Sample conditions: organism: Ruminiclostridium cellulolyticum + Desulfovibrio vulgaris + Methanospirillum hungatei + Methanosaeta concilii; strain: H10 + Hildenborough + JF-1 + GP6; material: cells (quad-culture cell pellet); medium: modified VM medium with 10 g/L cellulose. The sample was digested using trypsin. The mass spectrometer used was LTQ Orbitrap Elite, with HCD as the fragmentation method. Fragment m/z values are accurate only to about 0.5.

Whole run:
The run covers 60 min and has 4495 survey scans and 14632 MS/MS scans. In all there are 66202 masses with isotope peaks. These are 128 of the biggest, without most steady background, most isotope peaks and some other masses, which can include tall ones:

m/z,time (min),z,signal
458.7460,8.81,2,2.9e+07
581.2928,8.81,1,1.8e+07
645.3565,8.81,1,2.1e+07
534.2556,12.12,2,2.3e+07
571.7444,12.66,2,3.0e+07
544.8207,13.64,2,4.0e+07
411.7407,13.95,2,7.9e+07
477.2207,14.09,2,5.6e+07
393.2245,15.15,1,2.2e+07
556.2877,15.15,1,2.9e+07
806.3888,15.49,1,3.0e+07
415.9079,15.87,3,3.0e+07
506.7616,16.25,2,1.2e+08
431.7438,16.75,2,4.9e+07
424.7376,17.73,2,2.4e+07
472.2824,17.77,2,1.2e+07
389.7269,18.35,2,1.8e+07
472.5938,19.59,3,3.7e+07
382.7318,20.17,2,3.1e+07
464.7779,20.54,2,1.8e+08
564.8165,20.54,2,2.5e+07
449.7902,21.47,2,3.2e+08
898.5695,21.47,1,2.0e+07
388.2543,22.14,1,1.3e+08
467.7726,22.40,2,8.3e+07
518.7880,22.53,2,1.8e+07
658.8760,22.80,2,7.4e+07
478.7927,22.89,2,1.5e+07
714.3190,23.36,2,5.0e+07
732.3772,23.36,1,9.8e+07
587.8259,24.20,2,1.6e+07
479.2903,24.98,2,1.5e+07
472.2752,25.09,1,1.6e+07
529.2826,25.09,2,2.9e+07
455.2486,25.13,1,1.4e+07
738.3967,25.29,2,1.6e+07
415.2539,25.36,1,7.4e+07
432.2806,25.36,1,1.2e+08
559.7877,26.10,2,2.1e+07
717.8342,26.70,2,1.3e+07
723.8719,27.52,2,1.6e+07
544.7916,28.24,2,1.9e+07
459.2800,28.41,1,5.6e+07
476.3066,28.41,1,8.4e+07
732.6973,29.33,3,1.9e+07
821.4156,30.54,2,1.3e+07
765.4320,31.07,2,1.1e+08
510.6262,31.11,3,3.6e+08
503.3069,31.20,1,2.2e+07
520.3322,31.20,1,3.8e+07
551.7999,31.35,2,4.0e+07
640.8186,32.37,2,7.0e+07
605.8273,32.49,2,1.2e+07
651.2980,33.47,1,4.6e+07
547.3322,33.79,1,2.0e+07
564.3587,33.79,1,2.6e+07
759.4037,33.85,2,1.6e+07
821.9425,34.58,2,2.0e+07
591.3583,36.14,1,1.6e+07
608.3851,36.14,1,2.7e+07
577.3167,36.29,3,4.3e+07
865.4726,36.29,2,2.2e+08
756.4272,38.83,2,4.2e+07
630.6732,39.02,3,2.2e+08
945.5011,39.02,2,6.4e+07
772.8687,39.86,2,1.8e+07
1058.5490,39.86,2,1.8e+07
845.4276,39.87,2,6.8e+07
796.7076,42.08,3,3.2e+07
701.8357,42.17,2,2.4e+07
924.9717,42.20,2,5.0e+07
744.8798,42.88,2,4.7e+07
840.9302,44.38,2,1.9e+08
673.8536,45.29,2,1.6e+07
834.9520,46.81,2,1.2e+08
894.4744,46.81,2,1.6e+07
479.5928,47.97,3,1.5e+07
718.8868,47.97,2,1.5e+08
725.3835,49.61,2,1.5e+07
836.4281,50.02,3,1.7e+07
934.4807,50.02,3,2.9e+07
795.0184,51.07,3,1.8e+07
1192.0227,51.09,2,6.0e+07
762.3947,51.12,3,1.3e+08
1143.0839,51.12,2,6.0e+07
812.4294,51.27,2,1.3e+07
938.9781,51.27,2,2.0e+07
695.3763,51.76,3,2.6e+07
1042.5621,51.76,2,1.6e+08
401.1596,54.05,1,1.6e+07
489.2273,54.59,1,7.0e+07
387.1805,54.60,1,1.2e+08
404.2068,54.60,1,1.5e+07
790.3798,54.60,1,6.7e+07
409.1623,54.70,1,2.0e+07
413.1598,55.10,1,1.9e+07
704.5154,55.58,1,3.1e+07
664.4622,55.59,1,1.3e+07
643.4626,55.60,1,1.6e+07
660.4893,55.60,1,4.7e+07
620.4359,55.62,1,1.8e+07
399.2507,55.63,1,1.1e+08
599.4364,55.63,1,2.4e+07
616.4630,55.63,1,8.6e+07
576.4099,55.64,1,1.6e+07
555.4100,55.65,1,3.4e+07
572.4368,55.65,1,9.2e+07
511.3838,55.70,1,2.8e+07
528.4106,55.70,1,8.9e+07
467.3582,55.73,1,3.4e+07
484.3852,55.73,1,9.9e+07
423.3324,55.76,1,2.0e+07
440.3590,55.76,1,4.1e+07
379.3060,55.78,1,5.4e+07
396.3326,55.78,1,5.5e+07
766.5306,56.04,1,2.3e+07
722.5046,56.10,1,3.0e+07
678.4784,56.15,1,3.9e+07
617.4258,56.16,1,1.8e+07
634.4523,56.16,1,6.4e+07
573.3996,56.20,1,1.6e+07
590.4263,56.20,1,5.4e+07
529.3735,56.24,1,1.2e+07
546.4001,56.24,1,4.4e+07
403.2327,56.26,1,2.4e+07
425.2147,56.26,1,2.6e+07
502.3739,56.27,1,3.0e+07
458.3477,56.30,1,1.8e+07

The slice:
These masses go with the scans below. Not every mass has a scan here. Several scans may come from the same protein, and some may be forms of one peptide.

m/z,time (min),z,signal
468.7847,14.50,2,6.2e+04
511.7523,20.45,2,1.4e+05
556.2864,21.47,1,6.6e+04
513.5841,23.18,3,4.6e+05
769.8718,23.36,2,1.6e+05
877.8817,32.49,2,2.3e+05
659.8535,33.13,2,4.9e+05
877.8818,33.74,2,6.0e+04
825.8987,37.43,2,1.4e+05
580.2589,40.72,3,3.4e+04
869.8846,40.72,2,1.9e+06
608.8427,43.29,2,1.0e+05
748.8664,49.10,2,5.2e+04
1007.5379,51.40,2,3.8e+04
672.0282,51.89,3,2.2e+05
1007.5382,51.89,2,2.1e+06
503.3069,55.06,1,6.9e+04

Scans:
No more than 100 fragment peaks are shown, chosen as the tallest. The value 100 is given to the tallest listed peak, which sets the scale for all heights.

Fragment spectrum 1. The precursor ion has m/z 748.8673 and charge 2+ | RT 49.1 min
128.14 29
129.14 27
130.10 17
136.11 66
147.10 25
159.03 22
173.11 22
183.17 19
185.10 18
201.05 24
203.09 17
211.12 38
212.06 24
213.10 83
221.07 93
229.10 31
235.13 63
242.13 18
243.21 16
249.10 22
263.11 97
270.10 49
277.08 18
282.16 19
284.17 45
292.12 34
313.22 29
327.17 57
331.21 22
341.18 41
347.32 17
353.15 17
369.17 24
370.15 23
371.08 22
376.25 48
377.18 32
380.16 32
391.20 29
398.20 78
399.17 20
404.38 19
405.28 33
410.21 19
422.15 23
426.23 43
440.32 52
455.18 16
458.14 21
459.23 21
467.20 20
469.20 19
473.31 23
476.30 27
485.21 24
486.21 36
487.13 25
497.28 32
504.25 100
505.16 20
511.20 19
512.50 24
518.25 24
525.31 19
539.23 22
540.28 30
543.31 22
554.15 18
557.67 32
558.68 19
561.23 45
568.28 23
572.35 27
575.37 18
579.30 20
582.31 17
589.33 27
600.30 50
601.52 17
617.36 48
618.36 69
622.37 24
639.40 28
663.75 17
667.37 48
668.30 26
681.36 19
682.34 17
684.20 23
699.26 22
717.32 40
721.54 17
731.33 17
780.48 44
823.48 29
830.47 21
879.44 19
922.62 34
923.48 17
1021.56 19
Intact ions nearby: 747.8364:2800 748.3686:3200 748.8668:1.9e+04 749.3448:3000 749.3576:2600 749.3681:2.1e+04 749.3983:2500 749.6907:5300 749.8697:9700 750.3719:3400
Peptide: YVLYGALVGGPDASD (very strong)
From: Glucanase (cel9P, Q0PRM9)
Assigned peaks: y2 = 221.07, y3 = 292.12, y5 = 504.25, y6 = 561.23, y7 = 618.36, y8 = 717.32, y9 = 830.47, b2 = 263.11, b3 = 376.25, b4 = 539.23, b6 = 667.37, b7 = 780.48, b8 = 879.44, y2-H2O = 203.09, y8-H2O = 699.26, a2 = 235.13, a6 = 639.40, y5 iso1 = 505.16, b6 iso1 = 668.30

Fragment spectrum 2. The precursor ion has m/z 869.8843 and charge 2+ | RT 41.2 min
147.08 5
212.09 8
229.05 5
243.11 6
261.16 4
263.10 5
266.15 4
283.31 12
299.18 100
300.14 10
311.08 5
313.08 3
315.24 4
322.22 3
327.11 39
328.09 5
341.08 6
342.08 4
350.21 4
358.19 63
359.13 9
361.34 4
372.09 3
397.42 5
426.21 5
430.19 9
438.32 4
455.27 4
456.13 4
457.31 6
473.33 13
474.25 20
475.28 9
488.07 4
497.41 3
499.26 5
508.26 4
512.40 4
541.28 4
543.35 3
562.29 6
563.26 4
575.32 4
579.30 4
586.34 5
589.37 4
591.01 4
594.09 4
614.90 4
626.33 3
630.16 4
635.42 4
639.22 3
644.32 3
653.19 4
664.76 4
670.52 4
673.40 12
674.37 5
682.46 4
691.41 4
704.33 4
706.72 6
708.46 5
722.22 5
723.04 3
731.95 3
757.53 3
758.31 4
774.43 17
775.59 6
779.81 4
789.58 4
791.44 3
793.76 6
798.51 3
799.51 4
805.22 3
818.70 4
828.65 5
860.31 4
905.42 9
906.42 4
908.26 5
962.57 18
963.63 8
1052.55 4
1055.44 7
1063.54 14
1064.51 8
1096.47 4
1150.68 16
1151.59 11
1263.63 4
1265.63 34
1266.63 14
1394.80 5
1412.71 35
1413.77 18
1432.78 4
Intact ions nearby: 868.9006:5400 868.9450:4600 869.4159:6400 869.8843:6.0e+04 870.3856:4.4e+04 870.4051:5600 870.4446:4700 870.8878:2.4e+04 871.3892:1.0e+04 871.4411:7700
Peptide: YYFDSTGMTSLDPNK (very strong)
From: Glucanase (cel9P, Q0PRM9)
Assigned peaks: y1 = 147.08, y2 = 261.16, y3 = 358.19, y4 = 473.33, y5 = 586.34, y6 = 673.40, y7 = 774.43, y8 = 905.42, y9 = 962.57, y10 = 1063.54, y11 = 1150.68, y12 = 1265.63, y13 = 1412.71, b2 = 327.11, b3 = 474.25, b4 = 589.37, y4-H2O = 455.27, a2 = 299.18, y3 iso1 = 359.13, y6 iso1 = 674.37, y7 iso1 = 775.59, y8 iso1 = 906.42, y9 iso1 = 963.63, y10 iso1 = 1064.51, y11 iso1 = 1151.59, y13 iso1 = 1413.77

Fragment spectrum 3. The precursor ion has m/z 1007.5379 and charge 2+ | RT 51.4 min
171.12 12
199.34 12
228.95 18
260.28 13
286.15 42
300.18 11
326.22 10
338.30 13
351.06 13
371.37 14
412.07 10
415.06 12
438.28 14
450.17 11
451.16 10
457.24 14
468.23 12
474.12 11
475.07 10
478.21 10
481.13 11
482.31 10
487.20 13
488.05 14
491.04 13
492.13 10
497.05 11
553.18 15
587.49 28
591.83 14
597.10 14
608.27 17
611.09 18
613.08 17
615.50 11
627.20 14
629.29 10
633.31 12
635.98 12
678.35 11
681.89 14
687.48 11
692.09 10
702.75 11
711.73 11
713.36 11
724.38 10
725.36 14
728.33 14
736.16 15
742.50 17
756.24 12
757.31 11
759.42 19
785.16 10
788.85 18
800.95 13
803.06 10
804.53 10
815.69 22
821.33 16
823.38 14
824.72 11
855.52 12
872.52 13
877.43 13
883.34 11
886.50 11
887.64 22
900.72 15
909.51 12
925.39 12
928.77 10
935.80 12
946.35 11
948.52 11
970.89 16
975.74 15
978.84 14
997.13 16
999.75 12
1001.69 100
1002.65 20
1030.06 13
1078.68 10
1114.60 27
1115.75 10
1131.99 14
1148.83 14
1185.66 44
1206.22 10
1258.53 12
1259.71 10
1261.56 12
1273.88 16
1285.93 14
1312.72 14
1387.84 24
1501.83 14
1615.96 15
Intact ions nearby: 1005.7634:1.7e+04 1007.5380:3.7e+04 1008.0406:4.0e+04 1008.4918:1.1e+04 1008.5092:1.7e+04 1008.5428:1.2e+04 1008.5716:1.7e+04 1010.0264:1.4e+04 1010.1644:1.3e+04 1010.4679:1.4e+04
Peptide: LGDLNNDSAIDALDLTLLK (very strong)
From: Glucanase (cel9P, Q0PRM9)
Assigned peaks: y2 = 260.28, y5 = 587.49, y7 = 815.69, y8 = 886.50, y9 = 1001.69, y10 = 1114.60, y11 = 1185.66, y13 = 1387.84, y14 = 1501.83, y15 = 1615.96, b2 = 171.12, b3 = 286.15, b6 = 627.20, b7 = 742.50, b13 = 1312.72, b7-H2O = 724.38, b7-NH3 = 725.36, a4 = 371.37, y9 iso1 = 1002.65, y10 iso1 = 1115.75

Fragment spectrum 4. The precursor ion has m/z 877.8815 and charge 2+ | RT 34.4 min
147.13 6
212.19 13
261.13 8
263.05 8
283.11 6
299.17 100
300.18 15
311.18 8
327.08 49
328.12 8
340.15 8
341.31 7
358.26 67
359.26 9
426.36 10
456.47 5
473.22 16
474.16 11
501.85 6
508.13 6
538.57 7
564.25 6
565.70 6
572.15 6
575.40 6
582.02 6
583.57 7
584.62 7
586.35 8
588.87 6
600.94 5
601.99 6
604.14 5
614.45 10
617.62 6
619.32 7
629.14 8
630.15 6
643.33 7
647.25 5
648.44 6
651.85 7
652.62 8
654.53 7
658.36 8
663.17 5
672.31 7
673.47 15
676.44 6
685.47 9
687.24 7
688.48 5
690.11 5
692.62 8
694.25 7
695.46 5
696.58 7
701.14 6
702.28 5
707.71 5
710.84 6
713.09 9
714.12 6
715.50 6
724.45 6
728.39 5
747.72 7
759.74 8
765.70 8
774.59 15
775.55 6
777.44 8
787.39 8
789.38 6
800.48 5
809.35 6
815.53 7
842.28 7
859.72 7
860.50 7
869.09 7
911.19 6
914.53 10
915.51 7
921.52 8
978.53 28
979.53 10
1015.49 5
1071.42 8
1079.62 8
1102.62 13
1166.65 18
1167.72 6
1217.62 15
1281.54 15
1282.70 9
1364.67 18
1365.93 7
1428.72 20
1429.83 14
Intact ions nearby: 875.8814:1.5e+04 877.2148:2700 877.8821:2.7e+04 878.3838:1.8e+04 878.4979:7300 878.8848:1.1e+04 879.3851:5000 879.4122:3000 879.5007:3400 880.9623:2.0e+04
Relative to scan 2, this peptide measures about 15.99 Da heavier. Recurring here: that scan's b2, y1, y2, y3, y4, y5, y6 and y7. Moved by the same mass: that scan's y8 to 921.52, y9 to 978.53, y10 to 1079.62, y11 to 1166.65, y12 to 1281.54.
Peptide: YYFDSTGM(+15.99)TSLDPNK (very strong)
From: Glucanase (cel9P, Q0PRM9)
Assigned peaks: y1 = 147.13, y2 = 261.13, y3 = 358.26, y4 = 473.22, y5 = 586.35, y6 = 673.47, y7 = 774.59, y8 = 921.52, y9 = 978.53, y10 = 1079.62, y11 = 1166.65, y12 = 1281.54, y13 = 1428.72, b2 = 327.08, b5 = 676.44, b6 = 777.44, y14-H2O(2+) = 787.39, b5-H2O = 658.36, a2 = 299.17, a5 = 648.44, y3 iso1 = 359.26, y7 iso1 = 775.55, y9 iso1 = 979.53, y11 iso1 = 1167.72, y13 iso1 = 1429.83

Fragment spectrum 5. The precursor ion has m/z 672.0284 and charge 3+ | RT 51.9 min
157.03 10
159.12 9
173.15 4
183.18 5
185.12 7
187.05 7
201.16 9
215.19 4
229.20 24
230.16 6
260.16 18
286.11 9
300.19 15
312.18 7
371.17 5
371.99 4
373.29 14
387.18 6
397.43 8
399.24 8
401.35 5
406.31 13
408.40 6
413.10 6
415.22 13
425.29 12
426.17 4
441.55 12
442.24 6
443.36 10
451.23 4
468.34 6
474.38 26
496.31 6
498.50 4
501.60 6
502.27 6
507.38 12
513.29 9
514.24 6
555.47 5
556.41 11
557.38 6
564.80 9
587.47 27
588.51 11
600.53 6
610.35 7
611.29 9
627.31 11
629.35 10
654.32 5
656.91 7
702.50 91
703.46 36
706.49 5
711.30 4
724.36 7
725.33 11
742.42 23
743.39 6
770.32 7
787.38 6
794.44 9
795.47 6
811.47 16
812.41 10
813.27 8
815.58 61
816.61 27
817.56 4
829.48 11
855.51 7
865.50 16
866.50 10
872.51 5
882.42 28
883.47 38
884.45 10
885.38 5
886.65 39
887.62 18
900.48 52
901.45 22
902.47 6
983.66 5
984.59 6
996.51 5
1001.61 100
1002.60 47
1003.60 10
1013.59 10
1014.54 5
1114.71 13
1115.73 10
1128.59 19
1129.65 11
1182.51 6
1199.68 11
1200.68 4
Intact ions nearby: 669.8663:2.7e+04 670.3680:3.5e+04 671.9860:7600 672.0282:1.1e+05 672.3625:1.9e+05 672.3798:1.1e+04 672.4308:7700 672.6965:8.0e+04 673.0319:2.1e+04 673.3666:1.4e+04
Same neutral mass as scan 3, in a different charge state and at about the same time. The peaks in common include scan 3's b6, b7, y2, y5, y7, y8, y9 and y10.
Peptide: LGDLNNDSAIDALDLTLLK (very strong)
From: Glucanase (cel9P, Q0PRM9)
Assigned peaks: y2 = 260.16, y3 = 373.29, y4 = 474.38, y5 = 587.47, y6 = 702.50, y7 = 815.58, y7(2+) = 408.40, y8 = 886.65, y9 = 1001.61, y10 = 1114.71, b3 = 286.11, b4 = 399.24, b5 = 513.29, b6 = 627.31, b7 = 742.42, b8 = 829.48, b9 = 900.48, b10 = 1013.59, b10(2+) = 507.38, b11 = 1128.59, b11(2+) = 564.80, b12 = 1199.68, b12(2+) = 600.53, b13(2+) = 656.91, y9-H2O = 983.66, y9-NH3 = 984.59, b5-NH3 = 496.31, b6-NH3 = 610.35, b7-H2O = 724.36, b7-NH3 = 725.33, b8-H2O = 811.47, b9-H2O = 882.42, b10-NH3 = 996.51, y5 iso1 = 588.51, y6 iso1 = 703.46, b7 iso1 = 743.39, y7 iso1 = 816.61, y8 iso1 = 887.62, b9 iso1 = 901.45, y9 iso1 = 1002.60, b10 iso1 = 1014.54, y10 iso1 = 1115.73, b11 iso1 = 1129.65, b12 iso1 = 1200.68

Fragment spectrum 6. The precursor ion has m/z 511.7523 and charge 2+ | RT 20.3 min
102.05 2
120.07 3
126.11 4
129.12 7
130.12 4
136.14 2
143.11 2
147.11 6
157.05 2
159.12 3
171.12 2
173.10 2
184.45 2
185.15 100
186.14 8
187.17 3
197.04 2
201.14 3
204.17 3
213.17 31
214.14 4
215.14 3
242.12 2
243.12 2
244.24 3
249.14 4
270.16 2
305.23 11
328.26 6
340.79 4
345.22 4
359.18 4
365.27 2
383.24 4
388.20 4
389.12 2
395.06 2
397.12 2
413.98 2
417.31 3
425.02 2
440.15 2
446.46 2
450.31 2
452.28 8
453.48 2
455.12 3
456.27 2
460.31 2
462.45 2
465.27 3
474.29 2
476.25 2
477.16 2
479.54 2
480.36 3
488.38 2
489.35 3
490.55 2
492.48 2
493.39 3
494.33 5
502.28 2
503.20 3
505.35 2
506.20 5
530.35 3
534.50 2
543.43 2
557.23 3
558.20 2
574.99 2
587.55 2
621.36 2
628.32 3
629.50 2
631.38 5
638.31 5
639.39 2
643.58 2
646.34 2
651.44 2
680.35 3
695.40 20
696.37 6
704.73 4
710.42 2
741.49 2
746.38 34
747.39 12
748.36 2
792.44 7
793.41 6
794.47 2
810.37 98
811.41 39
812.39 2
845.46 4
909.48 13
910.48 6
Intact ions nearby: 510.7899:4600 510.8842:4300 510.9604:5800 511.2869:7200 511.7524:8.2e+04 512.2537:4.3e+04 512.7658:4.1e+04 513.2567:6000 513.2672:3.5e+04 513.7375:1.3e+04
Peptide: LVDGWM(+15.99)TGK (very strong)
From: Glucanase (cel9P, Q0PRM9)
Assigned peaks: y1 = 147.11, y2 = 204.17, y3 = 305.23, y4 = 452.28, y5 = 638.31, y6 = 695.40, y7 = 810.37, y8 = 909.48, b2 = 213.17, b3 = 328.26, y1-H2O = 129.12, y7-H2O = 792.44, a2 = 185.15, immonium W = 159.12, y5 iso1 = 639.39, y6 iso1 = 696.37, y7 iso1 = 811.41, y8 iso1 = 910.48

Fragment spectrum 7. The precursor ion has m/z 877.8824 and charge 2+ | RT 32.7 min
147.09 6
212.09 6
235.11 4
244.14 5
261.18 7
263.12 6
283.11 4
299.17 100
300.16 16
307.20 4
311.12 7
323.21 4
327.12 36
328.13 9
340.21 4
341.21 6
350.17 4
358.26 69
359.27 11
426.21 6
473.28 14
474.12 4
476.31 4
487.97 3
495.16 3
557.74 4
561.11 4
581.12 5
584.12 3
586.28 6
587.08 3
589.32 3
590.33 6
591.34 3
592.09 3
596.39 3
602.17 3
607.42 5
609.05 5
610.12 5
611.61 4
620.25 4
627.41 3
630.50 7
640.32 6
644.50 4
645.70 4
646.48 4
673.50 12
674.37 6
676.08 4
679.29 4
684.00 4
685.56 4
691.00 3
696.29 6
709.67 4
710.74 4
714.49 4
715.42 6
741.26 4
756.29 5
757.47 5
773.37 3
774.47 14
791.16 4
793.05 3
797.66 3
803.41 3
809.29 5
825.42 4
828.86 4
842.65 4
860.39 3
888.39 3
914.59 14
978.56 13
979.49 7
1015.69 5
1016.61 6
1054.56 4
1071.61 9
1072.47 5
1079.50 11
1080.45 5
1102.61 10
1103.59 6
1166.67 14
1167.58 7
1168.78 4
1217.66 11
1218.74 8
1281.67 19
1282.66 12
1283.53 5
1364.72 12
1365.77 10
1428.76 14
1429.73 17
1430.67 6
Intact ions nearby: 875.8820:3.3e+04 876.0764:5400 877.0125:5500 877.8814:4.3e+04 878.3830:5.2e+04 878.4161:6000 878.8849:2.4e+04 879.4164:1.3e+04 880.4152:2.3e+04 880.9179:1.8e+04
Same precursor as scan 4, but 2 min earlier. Recurring here: scan 4's y4, y6, y7, y9, y10, y11, y12 and y13.
Peptide: YYFDSTGM(+15.99)TSLDPNK (very strong)
From: Glucanase (cel9P, Q0PRM9)
Assigned peaks: y2 = 261.18, y3 = 358.26, y4 = 473.28, y6 = 673.50, y7 = 774.47, y9 = 978.56, y10 = 1079.50, y11 = 1166.67, y12 = 1281.67, y13 = 1428.76, b2 = 327.12, b4 = 589.32, b11 = 1282.66, y7-NH3 = 757.47, a2 = 299.17, y3 iso1 = 359.27, y4 iso1 = 474.12, y6 iso1 = 674.37, y9 iso1 = 979.49, y10 iso1 = 1080.45, y11 iso1 = 1167.58, b11 iso1 = 1283.53

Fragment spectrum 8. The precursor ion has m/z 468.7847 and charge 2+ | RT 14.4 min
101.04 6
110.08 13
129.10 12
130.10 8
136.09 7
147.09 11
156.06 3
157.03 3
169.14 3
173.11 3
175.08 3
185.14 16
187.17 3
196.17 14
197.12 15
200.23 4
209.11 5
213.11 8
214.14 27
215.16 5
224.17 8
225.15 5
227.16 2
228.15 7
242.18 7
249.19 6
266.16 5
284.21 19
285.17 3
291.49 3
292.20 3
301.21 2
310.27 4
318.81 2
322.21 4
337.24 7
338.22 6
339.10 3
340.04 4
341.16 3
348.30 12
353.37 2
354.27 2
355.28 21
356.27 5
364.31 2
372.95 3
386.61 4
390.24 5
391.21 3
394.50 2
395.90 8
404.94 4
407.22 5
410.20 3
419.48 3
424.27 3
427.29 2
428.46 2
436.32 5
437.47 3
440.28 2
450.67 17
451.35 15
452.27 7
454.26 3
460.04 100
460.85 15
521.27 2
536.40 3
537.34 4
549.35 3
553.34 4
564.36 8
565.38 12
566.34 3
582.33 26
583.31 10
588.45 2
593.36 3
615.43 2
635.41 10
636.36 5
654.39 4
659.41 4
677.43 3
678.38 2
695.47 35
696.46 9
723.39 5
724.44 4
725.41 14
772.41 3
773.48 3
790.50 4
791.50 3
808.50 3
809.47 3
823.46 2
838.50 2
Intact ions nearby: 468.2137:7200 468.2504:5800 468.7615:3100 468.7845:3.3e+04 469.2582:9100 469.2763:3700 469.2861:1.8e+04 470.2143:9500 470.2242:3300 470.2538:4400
Peptide: QIINIAHK (very strong)
From: Orn/DAP/Arg decarboxylase 2 (Ccel_3255, B8I0Y8)
Assigned peaks: y1 = 147.09, y2 = 284.21, y5 = 582.33, y6 = 695.47, y6(2+) = 348.30, y7 = 808.50, b2 = 242.18, b7 = 790.50, y1-H2O = 129.10, y2-H2O = 266.16, b2-H2O = 224.17, b6-H2O = 635.41, b7-NH3 = 773.48, a2 = 214.14, y3 or b3 = 355.28, b4-H2O or y4-NH3 = 451.35, b5-NH3 or y5-NH3 = 565.38, prec-H2O(2+) = 460.04, immonium H = 110.08, y5 iso1 = 583.31, y6 iso1 = 696.46

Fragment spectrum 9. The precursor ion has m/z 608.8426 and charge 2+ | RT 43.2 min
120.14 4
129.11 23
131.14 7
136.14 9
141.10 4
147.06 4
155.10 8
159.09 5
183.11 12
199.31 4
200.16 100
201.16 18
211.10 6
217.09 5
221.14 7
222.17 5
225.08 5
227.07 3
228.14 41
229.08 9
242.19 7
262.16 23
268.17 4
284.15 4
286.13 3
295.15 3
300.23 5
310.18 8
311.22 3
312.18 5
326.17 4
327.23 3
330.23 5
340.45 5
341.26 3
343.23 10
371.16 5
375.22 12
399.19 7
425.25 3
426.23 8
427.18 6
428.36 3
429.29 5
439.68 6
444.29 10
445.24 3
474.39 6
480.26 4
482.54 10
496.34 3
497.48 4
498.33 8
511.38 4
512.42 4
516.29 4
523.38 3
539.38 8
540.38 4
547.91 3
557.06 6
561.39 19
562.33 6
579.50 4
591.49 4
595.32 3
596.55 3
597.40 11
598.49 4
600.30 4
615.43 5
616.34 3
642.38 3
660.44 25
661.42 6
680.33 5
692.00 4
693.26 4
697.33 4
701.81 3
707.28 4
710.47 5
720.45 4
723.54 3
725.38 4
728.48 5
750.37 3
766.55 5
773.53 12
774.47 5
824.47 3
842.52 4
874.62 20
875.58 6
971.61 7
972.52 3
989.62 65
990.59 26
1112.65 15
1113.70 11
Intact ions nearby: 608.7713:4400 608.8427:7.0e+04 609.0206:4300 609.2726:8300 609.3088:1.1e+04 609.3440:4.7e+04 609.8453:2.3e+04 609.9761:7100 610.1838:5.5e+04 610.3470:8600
Peptide: none found

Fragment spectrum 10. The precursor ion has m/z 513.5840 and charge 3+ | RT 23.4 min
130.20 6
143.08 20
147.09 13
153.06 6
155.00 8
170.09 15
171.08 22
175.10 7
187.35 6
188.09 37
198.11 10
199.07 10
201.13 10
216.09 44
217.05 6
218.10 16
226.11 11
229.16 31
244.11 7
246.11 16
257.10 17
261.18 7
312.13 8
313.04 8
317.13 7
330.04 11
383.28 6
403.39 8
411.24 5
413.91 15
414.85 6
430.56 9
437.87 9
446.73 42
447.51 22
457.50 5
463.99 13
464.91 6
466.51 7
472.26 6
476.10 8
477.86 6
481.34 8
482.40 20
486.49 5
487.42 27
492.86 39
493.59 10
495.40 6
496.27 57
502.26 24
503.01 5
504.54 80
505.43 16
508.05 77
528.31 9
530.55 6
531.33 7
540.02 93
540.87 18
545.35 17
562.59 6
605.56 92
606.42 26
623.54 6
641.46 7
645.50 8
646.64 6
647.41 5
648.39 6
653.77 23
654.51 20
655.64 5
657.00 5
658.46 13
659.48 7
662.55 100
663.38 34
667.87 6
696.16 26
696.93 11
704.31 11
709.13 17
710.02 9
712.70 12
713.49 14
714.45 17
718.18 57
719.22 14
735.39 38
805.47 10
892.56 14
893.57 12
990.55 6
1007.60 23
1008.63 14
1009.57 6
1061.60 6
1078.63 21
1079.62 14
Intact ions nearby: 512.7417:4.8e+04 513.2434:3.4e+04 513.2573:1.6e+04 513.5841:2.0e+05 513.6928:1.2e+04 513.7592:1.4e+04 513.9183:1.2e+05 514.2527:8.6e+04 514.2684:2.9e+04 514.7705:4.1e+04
Peptide: NTNMADSFIRQNK (very strong)
From: Glucanase (cel9P, Q0PRM9)
Assigned peaks: y1 = 147.09, y2 = 261.18, y4 = 545.35, y5 = 658.46, y6 = 805.47, y6(2+) = 403.39, y7 = 892.56, y7(2+) = 446.73, y8 = 1007.60, y8(2+) = 504.54, y9 = 1078.63, y9(2+) = 540.02, y10(2+) = 605.56, y11(2+) = 662.55, b2 = 216.09, y1-NH3 = 130.20, y4-NH3 = 528.31, y5-NH3 = 641.46, b2-H2O = 198.11, b3-H2O = 312.13, a2 = 188.09, b3 or y5(2+) = 330.04, prec-H2O(3+) = 508.05, y5 iso1 = 659.48, y8 iso1 = 1008.63, y9 iso1 = 1079.62

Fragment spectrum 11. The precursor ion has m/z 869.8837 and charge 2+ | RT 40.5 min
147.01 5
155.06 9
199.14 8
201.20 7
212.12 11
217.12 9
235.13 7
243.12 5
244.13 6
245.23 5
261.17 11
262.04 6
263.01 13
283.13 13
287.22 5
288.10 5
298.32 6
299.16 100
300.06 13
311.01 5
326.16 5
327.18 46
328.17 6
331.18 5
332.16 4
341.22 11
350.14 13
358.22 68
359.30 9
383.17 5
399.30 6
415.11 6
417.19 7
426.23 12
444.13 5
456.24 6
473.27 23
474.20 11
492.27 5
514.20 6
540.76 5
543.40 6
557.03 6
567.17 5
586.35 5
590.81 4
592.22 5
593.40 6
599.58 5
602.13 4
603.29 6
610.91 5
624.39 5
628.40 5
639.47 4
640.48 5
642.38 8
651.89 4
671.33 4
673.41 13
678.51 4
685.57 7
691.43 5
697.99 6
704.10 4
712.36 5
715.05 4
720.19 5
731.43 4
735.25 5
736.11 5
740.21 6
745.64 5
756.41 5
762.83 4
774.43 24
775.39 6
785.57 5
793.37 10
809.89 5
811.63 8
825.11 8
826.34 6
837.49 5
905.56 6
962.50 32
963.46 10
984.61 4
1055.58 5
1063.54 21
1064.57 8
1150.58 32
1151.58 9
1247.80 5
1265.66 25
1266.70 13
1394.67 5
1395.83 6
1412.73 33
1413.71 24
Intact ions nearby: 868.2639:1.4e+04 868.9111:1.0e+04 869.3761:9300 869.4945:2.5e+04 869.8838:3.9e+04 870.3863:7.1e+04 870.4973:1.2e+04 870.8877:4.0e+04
Same precursor as scan 2. Shared peaks include that scan's y6, y7, y8, y9, y10, y11, y12 and y13.
Peptide: YYFDSTGMTSLDPNK (very strong)
From: Glucanase (cel9P, Q0PRM9)
Assigned peaks: y2 = 261.17, y3 = 358.22, y4 = 473.27, y5 = 586.35, y6 = 673.41, y7 = 774.43, y8 = 905.56, y9 = 962.50, y10 = 1063.54, y11 = 1150.58, y12 = 1265.66, y13 = 1412.73, b2 = 327.18, b3 = 474.20, y2-NH3 = 244.13, y3-NH3 = 341.22, y7-H2O = 756.41, y13-H2O = 1394.67, a2 = 299.16, y3 iso1 = 359.30, y7 iso1 = 775.39, y9 iso1 = 963.46, y10 iso1 = 1064.57, y11 iso1 = 1151.58, y12 iso1 = 1266.70, y13 iso1 = 1413.71

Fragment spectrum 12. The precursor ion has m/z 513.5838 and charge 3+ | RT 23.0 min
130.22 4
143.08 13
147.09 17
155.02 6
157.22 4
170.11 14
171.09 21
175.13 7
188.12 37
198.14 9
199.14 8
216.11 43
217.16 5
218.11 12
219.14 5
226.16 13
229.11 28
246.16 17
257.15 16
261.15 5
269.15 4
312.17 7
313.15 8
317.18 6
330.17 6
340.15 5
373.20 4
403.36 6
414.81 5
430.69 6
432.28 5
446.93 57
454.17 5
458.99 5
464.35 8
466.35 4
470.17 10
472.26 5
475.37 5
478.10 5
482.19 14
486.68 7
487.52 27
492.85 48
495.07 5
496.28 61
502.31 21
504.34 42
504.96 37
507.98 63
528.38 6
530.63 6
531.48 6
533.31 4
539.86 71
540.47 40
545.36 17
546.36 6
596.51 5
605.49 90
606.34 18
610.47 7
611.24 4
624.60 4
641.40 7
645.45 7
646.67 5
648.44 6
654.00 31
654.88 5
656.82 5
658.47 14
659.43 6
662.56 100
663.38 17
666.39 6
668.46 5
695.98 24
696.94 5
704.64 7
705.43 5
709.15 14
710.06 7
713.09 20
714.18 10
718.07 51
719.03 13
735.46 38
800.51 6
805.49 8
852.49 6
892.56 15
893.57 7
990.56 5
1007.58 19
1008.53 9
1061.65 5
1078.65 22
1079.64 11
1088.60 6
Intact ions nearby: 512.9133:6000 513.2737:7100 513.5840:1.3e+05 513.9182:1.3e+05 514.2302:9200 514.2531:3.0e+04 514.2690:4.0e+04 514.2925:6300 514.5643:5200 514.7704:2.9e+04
Same precursor as scan 10 and at about the same time. The peaks in common include scan 10's y7, y7(2+), y8, y8(2+), y9, y9(2+), y10(2+) and y11(2+).
Peptide: NTNMADSFIRQNK (very strong)
From: Glucanase (cel9P, Q0PRM9)
Assigned peaks: y1 = 147.09, y2 = 261.15, y4 = 545.36, y5 = 658.47, y6 = 805.49, y6(2+) = 403.36, y7 = 892.56, y7(2+) = 446.93, y8 = 1007.58, y8(2+) = 504.34, y9 = 1078.65, y9(2+) = 539.86, y10(2+) = 605.49, y11(2+) = 662.56, y12(2+) = 713.09, b2 = 216.11, b3 = 330.17, b2-H2O = 198.14, b3-H2O = 312.17, b3-NH3 = 313.15, a2 = 188.12, prec-H2O(3+) = 507.98, y4 iso1 = 546.36, y5 iso1 = 659.43, y7 iso1 = 893.57, y8 iso1 = 1008.53, y9 iso1 = 1079.64

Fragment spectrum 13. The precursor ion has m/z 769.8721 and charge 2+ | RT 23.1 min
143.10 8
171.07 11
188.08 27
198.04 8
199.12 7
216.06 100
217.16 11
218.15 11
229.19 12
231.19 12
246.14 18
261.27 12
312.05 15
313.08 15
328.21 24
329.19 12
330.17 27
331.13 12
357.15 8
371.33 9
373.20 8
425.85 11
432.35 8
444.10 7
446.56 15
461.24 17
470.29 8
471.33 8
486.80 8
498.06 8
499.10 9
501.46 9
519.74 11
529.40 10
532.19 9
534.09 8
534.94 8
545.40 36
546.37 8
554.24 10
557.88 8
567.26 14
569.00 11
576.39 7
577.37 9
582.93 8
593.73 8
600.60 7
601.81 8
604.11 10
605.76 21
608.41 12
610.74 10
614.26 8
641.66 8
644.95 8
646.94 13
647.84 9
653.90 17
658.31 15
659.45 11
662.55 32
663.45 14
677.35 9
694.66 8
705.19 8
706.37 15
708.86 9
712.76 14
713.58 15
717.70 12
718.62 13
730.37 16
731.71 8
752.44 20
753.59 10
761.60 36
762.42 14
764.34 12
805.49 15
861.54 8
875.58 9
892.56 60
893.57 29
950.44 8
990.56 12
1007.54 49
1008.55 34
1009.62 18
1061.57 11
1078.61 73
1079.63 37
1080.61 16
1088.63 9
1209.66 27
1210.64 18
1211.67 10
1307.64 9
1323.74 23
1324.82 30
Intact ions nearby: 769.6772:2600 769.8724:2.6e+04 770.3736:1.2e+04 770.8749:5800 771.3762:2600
The same neutral mass as scan 12, at another charge and at about the same time. Recurring here: that scan's y2, y4, y5, y6, y7, y8, y9 and y11(2+).
Peptide: NTNMADSFIRQNK (very strong)
From: Glucanase (cel9P, Q0PRM9)
Assigned peaks: y2 = 261.27, y4 = 545.40, y5 = 658.31, y6 = 805.49, y7 = 892.56, y8 = 1007.54, y9 = 1078.61, y10 = 1209.66, y11 = 1323.74, y11(2+) = 662.55, b2 = 216.06, b3 = 330.17, b4 = 461.24, b5 = 532.19, y7-NH3 = 875.58, y8-NH3 = 990.56, y9-NH3 = 1061.57, b2-H2O = 198.04, b3-NH3 = 313.08, b4-NH3 = 444.10, a2 = 188.08, a7 = 706.37, y4 iso1 = 546.37, y7 iso1 = 893.57, y8 iso1 = 1008.55, y9 iso1 = 1079.63, y10 iso1 = 1210.64

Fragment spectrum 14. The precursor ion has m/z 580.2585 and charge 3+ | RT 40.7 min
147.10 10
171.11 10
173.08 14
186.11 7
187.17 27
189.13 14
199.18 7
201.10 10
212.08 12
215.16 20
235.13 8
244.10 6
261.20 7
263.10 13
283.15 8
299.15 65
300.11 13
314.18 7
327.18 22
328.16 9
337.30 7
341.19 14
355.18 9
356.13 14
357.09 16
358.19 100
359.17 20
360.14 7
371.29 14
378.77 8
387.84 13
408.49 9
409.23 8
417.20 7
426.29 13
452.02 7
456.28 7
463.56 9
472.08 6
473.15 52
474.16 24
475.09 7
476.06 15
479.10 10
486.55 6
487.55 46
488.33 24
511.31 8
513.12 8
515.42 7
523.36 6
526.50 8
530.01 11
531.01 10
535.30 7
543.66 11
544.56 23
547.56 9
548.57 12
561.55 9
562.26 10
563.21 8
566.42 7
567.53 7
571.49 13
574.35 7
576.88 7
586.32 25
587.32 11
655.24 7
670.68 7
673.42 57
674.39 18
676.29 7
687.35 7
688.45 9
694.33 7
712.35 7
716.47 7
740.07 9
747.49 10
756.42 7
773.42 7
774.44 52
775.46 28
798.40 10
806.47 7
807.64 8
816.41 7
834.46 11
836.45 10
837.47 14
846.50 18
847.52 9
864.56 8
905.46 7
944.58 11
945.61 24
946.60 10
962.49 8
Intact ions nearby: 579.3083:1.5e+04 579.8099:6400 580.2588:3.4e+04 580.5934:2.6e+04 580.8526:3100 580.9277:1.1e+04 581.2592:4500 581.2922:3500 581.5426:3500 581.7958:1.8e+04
The same neutral mass as scan 2, in a different charge state and at about the same time. The peaks in common include scan 2's y2, y3, y4, y5, y6, y7, y8 and y9.
Peptide: YYFDSTGMTSLDPNK (very strong)
From: Glucanase (cel9P, Q0PRM9)
Assigned peaks: y1 = 147.10, y2 = 261.20, y3 = 358.19, y4 = 473.15, y5 = 586.32, y6 = 673.42, y6(2+) = 337.30, y7 = 774.44, y7(2+) = 387.84, y8 = 905.46, y9 = 962.49, b2 = 327.18, b5 = 676.29, b13(2+) = 740.07, y2-NH3 = 244.10, y3-NH3 = 341.19, y7-H2O = 756.42, a2 = 299.15, y3 iso1 = 359.17, y5 iso1 = 587.32, y6 iso1 = 674.39, y7 iso1 = 775.46

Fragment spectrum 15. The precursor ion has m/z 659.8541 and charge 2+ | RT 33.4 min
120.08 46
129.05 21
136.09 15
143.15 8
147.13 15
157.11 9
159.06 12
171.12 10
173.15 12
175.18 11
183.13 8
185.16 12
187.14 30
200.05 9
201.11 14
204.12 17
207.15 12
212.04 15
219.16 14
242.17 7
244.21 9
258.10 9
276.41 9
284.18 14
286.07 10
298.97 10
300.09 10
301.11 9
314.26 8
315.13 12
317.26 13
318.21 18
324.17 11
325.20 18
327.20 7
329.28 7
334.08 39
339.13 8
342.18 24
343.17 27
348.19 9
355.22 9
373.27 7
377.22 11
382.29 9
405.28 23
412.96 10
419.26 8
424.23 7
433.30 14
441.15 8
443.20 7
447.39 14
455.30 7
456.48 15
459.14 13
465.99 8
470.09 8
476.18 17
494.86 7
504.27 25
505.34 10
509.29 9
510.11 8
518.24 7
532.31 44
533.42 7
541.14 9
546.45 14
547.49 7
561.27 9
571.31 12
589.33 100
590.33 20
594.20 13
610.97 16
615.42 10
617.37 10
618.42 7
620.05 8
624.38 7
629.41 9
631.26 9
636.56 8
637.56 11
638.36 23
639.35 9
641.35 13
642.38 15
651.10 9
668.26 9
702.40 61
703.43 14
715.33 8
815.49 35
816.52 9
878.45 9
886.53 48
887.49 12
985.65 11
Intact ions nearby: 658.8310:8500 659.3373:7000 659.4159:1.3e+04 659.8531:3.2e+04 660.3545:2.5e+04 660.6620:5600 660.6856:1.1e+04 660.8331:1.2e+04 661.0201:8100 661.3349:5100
Peptide: GEFVAIIGPSGSGK (very strong)
From: ABC transporter related (Ccel_1151, B8I008)
Assigned peaks: y1 = 147.13, y2 = 204.12, y4 = 348.19, y6 = 532.31, y7 = 589.33, y8 = 702.40, y9 = 815.49, y10 = 886.53, y11 = 985.65, b2 = 187.14, b3 = 334.08, b4 = 433.30, b5 = 504.27, b6 = 617.37, y7-H2O = 571.31, a2 = 159.06, a4 = 405.28, prec-H2O(2+) = 651.10, immonium F = 120.08, b5 iso1 = 505.34, y6 iso1 = 533.42, y7 iso1 = 590.33, y8 iso1 = 703.43, y9 iso1 = 816.52, y10 iso1 = 887.49

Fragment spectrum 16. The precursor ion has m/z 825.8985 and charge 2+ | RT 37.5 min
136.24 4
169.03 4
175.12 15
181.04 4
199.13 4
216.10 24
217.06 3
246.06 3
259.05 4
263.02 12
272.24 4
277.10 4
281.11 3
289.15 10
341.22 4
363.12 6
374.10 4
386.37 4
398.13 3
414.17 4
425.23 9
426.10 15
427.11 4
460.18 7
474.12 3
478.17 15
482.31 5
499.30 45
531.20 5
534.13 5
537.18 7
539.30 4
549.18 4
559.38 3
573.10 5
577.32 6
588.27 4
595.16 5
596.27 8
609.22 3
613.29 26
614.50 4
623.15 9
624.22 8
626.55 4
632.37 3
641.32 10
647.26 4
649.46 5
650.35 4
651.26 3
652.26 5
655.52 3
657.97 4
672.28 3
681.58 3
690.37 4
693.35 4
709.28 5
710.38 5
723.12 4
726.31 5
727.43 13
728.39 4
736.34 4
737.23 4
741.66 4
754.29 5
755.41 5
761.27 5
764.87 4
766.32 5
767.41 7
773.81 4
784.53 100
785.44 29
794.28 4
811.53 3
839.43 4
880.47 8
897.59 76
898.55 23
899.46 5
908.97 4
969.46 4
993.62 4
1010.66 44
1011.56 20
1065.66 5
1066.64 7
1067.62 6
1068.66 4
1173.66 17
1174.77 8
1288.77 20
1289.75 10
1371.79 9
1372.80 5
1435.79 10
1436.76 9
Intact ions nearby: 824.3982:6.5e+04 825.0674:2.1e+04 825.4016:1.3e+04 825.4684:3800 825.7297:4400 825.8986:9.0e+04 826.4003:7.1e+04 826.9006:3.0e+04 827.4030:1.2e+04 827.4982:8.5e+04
Peptide: SQM(+15.99)DYLLGNNPLNR (very strong)
From: Glucanase (cel9P, Q0PRM9)
Assigned peaks: y1 = 175.12, y2 = 289.15, y4 = 499.30, y6 = 727.43, y7 = 784.53, y8 = 897.59, y9 = 1010.66, y10 = 1173.66, y11 = 1288.77, y12 = 1435.79, b2 = 216.10, b3 = 363.12, b4 = 478.17, b5 = 641.32, b6 = 754.29, y2-NH3 = 272.24, y4-NH3 = 482.31, y5-NH3 = 596.27, y6-NH3 = 710.38, y7-NH3 = 767.41, y8-NH3 = 880.47, y9-NH3 = 993.62, b2-NH3 = 199.13, b4-H2O = 460.18, b5-H2O = 623.15, b6-H2O = 736.34, a6 = 726.31, y5 or a5 = 613.29, immonium Y = 136.24, y6 iso1 = 728.39, y7 iso1 = 785.44, y8 iso1 = 898.55, y9 iso1 = 1011.56, y10 iso1 = 1174.77, y11 iso1 = 1289.75, y12 iso1 = 1436.76

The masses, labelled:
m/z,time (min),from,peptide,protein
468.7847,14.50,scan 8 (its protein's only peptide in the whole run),QIINIAHK,Orn/DAP/Arg decarboxylase 2 (B8I0Y8) (rests on one peptide)
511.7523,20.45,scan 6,LVDGWM(+15.99)TGK,cel9P
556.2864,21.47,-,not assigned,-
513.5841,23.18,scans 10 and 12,NTNMADSFIRQNK,cel9P
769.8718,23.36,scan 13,NTNMADSFIRQNK,cel9P
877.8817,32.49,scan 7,YYFDSTGM(+15.99)TSLDPNK,cel9P
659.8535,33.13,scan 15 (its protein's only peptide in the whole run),GEFVAIIGPSGSGK,ABC transporter related (B8I008) (rests on one peptide)
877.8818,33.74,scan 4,YYFDSTGM(+15.99)TSLDPNK,cel9P
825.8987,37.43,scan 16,SQM(+15.99)DYLLGNNPLNR,cel9P
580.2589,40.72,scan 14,YYFDSTGMTSLDPNK,cel9P
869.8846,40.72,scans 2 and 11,YYFDSTGMTSLDPNK,cel9P
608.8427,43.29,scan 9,not assigned,-
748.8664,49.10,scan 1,YVLYGALVGGPDASD,cel9P
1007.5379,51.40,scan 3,LGDLNNDSAIDALDLTLLK,cel9P
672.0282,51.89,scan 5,LGDLNNDSAIDALDLTLLK,cel9P
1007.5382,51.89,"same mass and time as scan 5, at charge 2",LGDLNNDSAIDALDLTLLK,cel9P
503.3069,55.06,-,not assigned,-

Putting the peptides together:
- Scans 1, 2, 3, 4, 5, 6, 7, 10, 11, 12, 13, 14 and 16: 6 peptides of Glucanase (cel9P, Q0PRM9). These scans cover residues 86-98, 368-376, 424-437, 470-484, 584-598 and 718-736 of its 778 residues.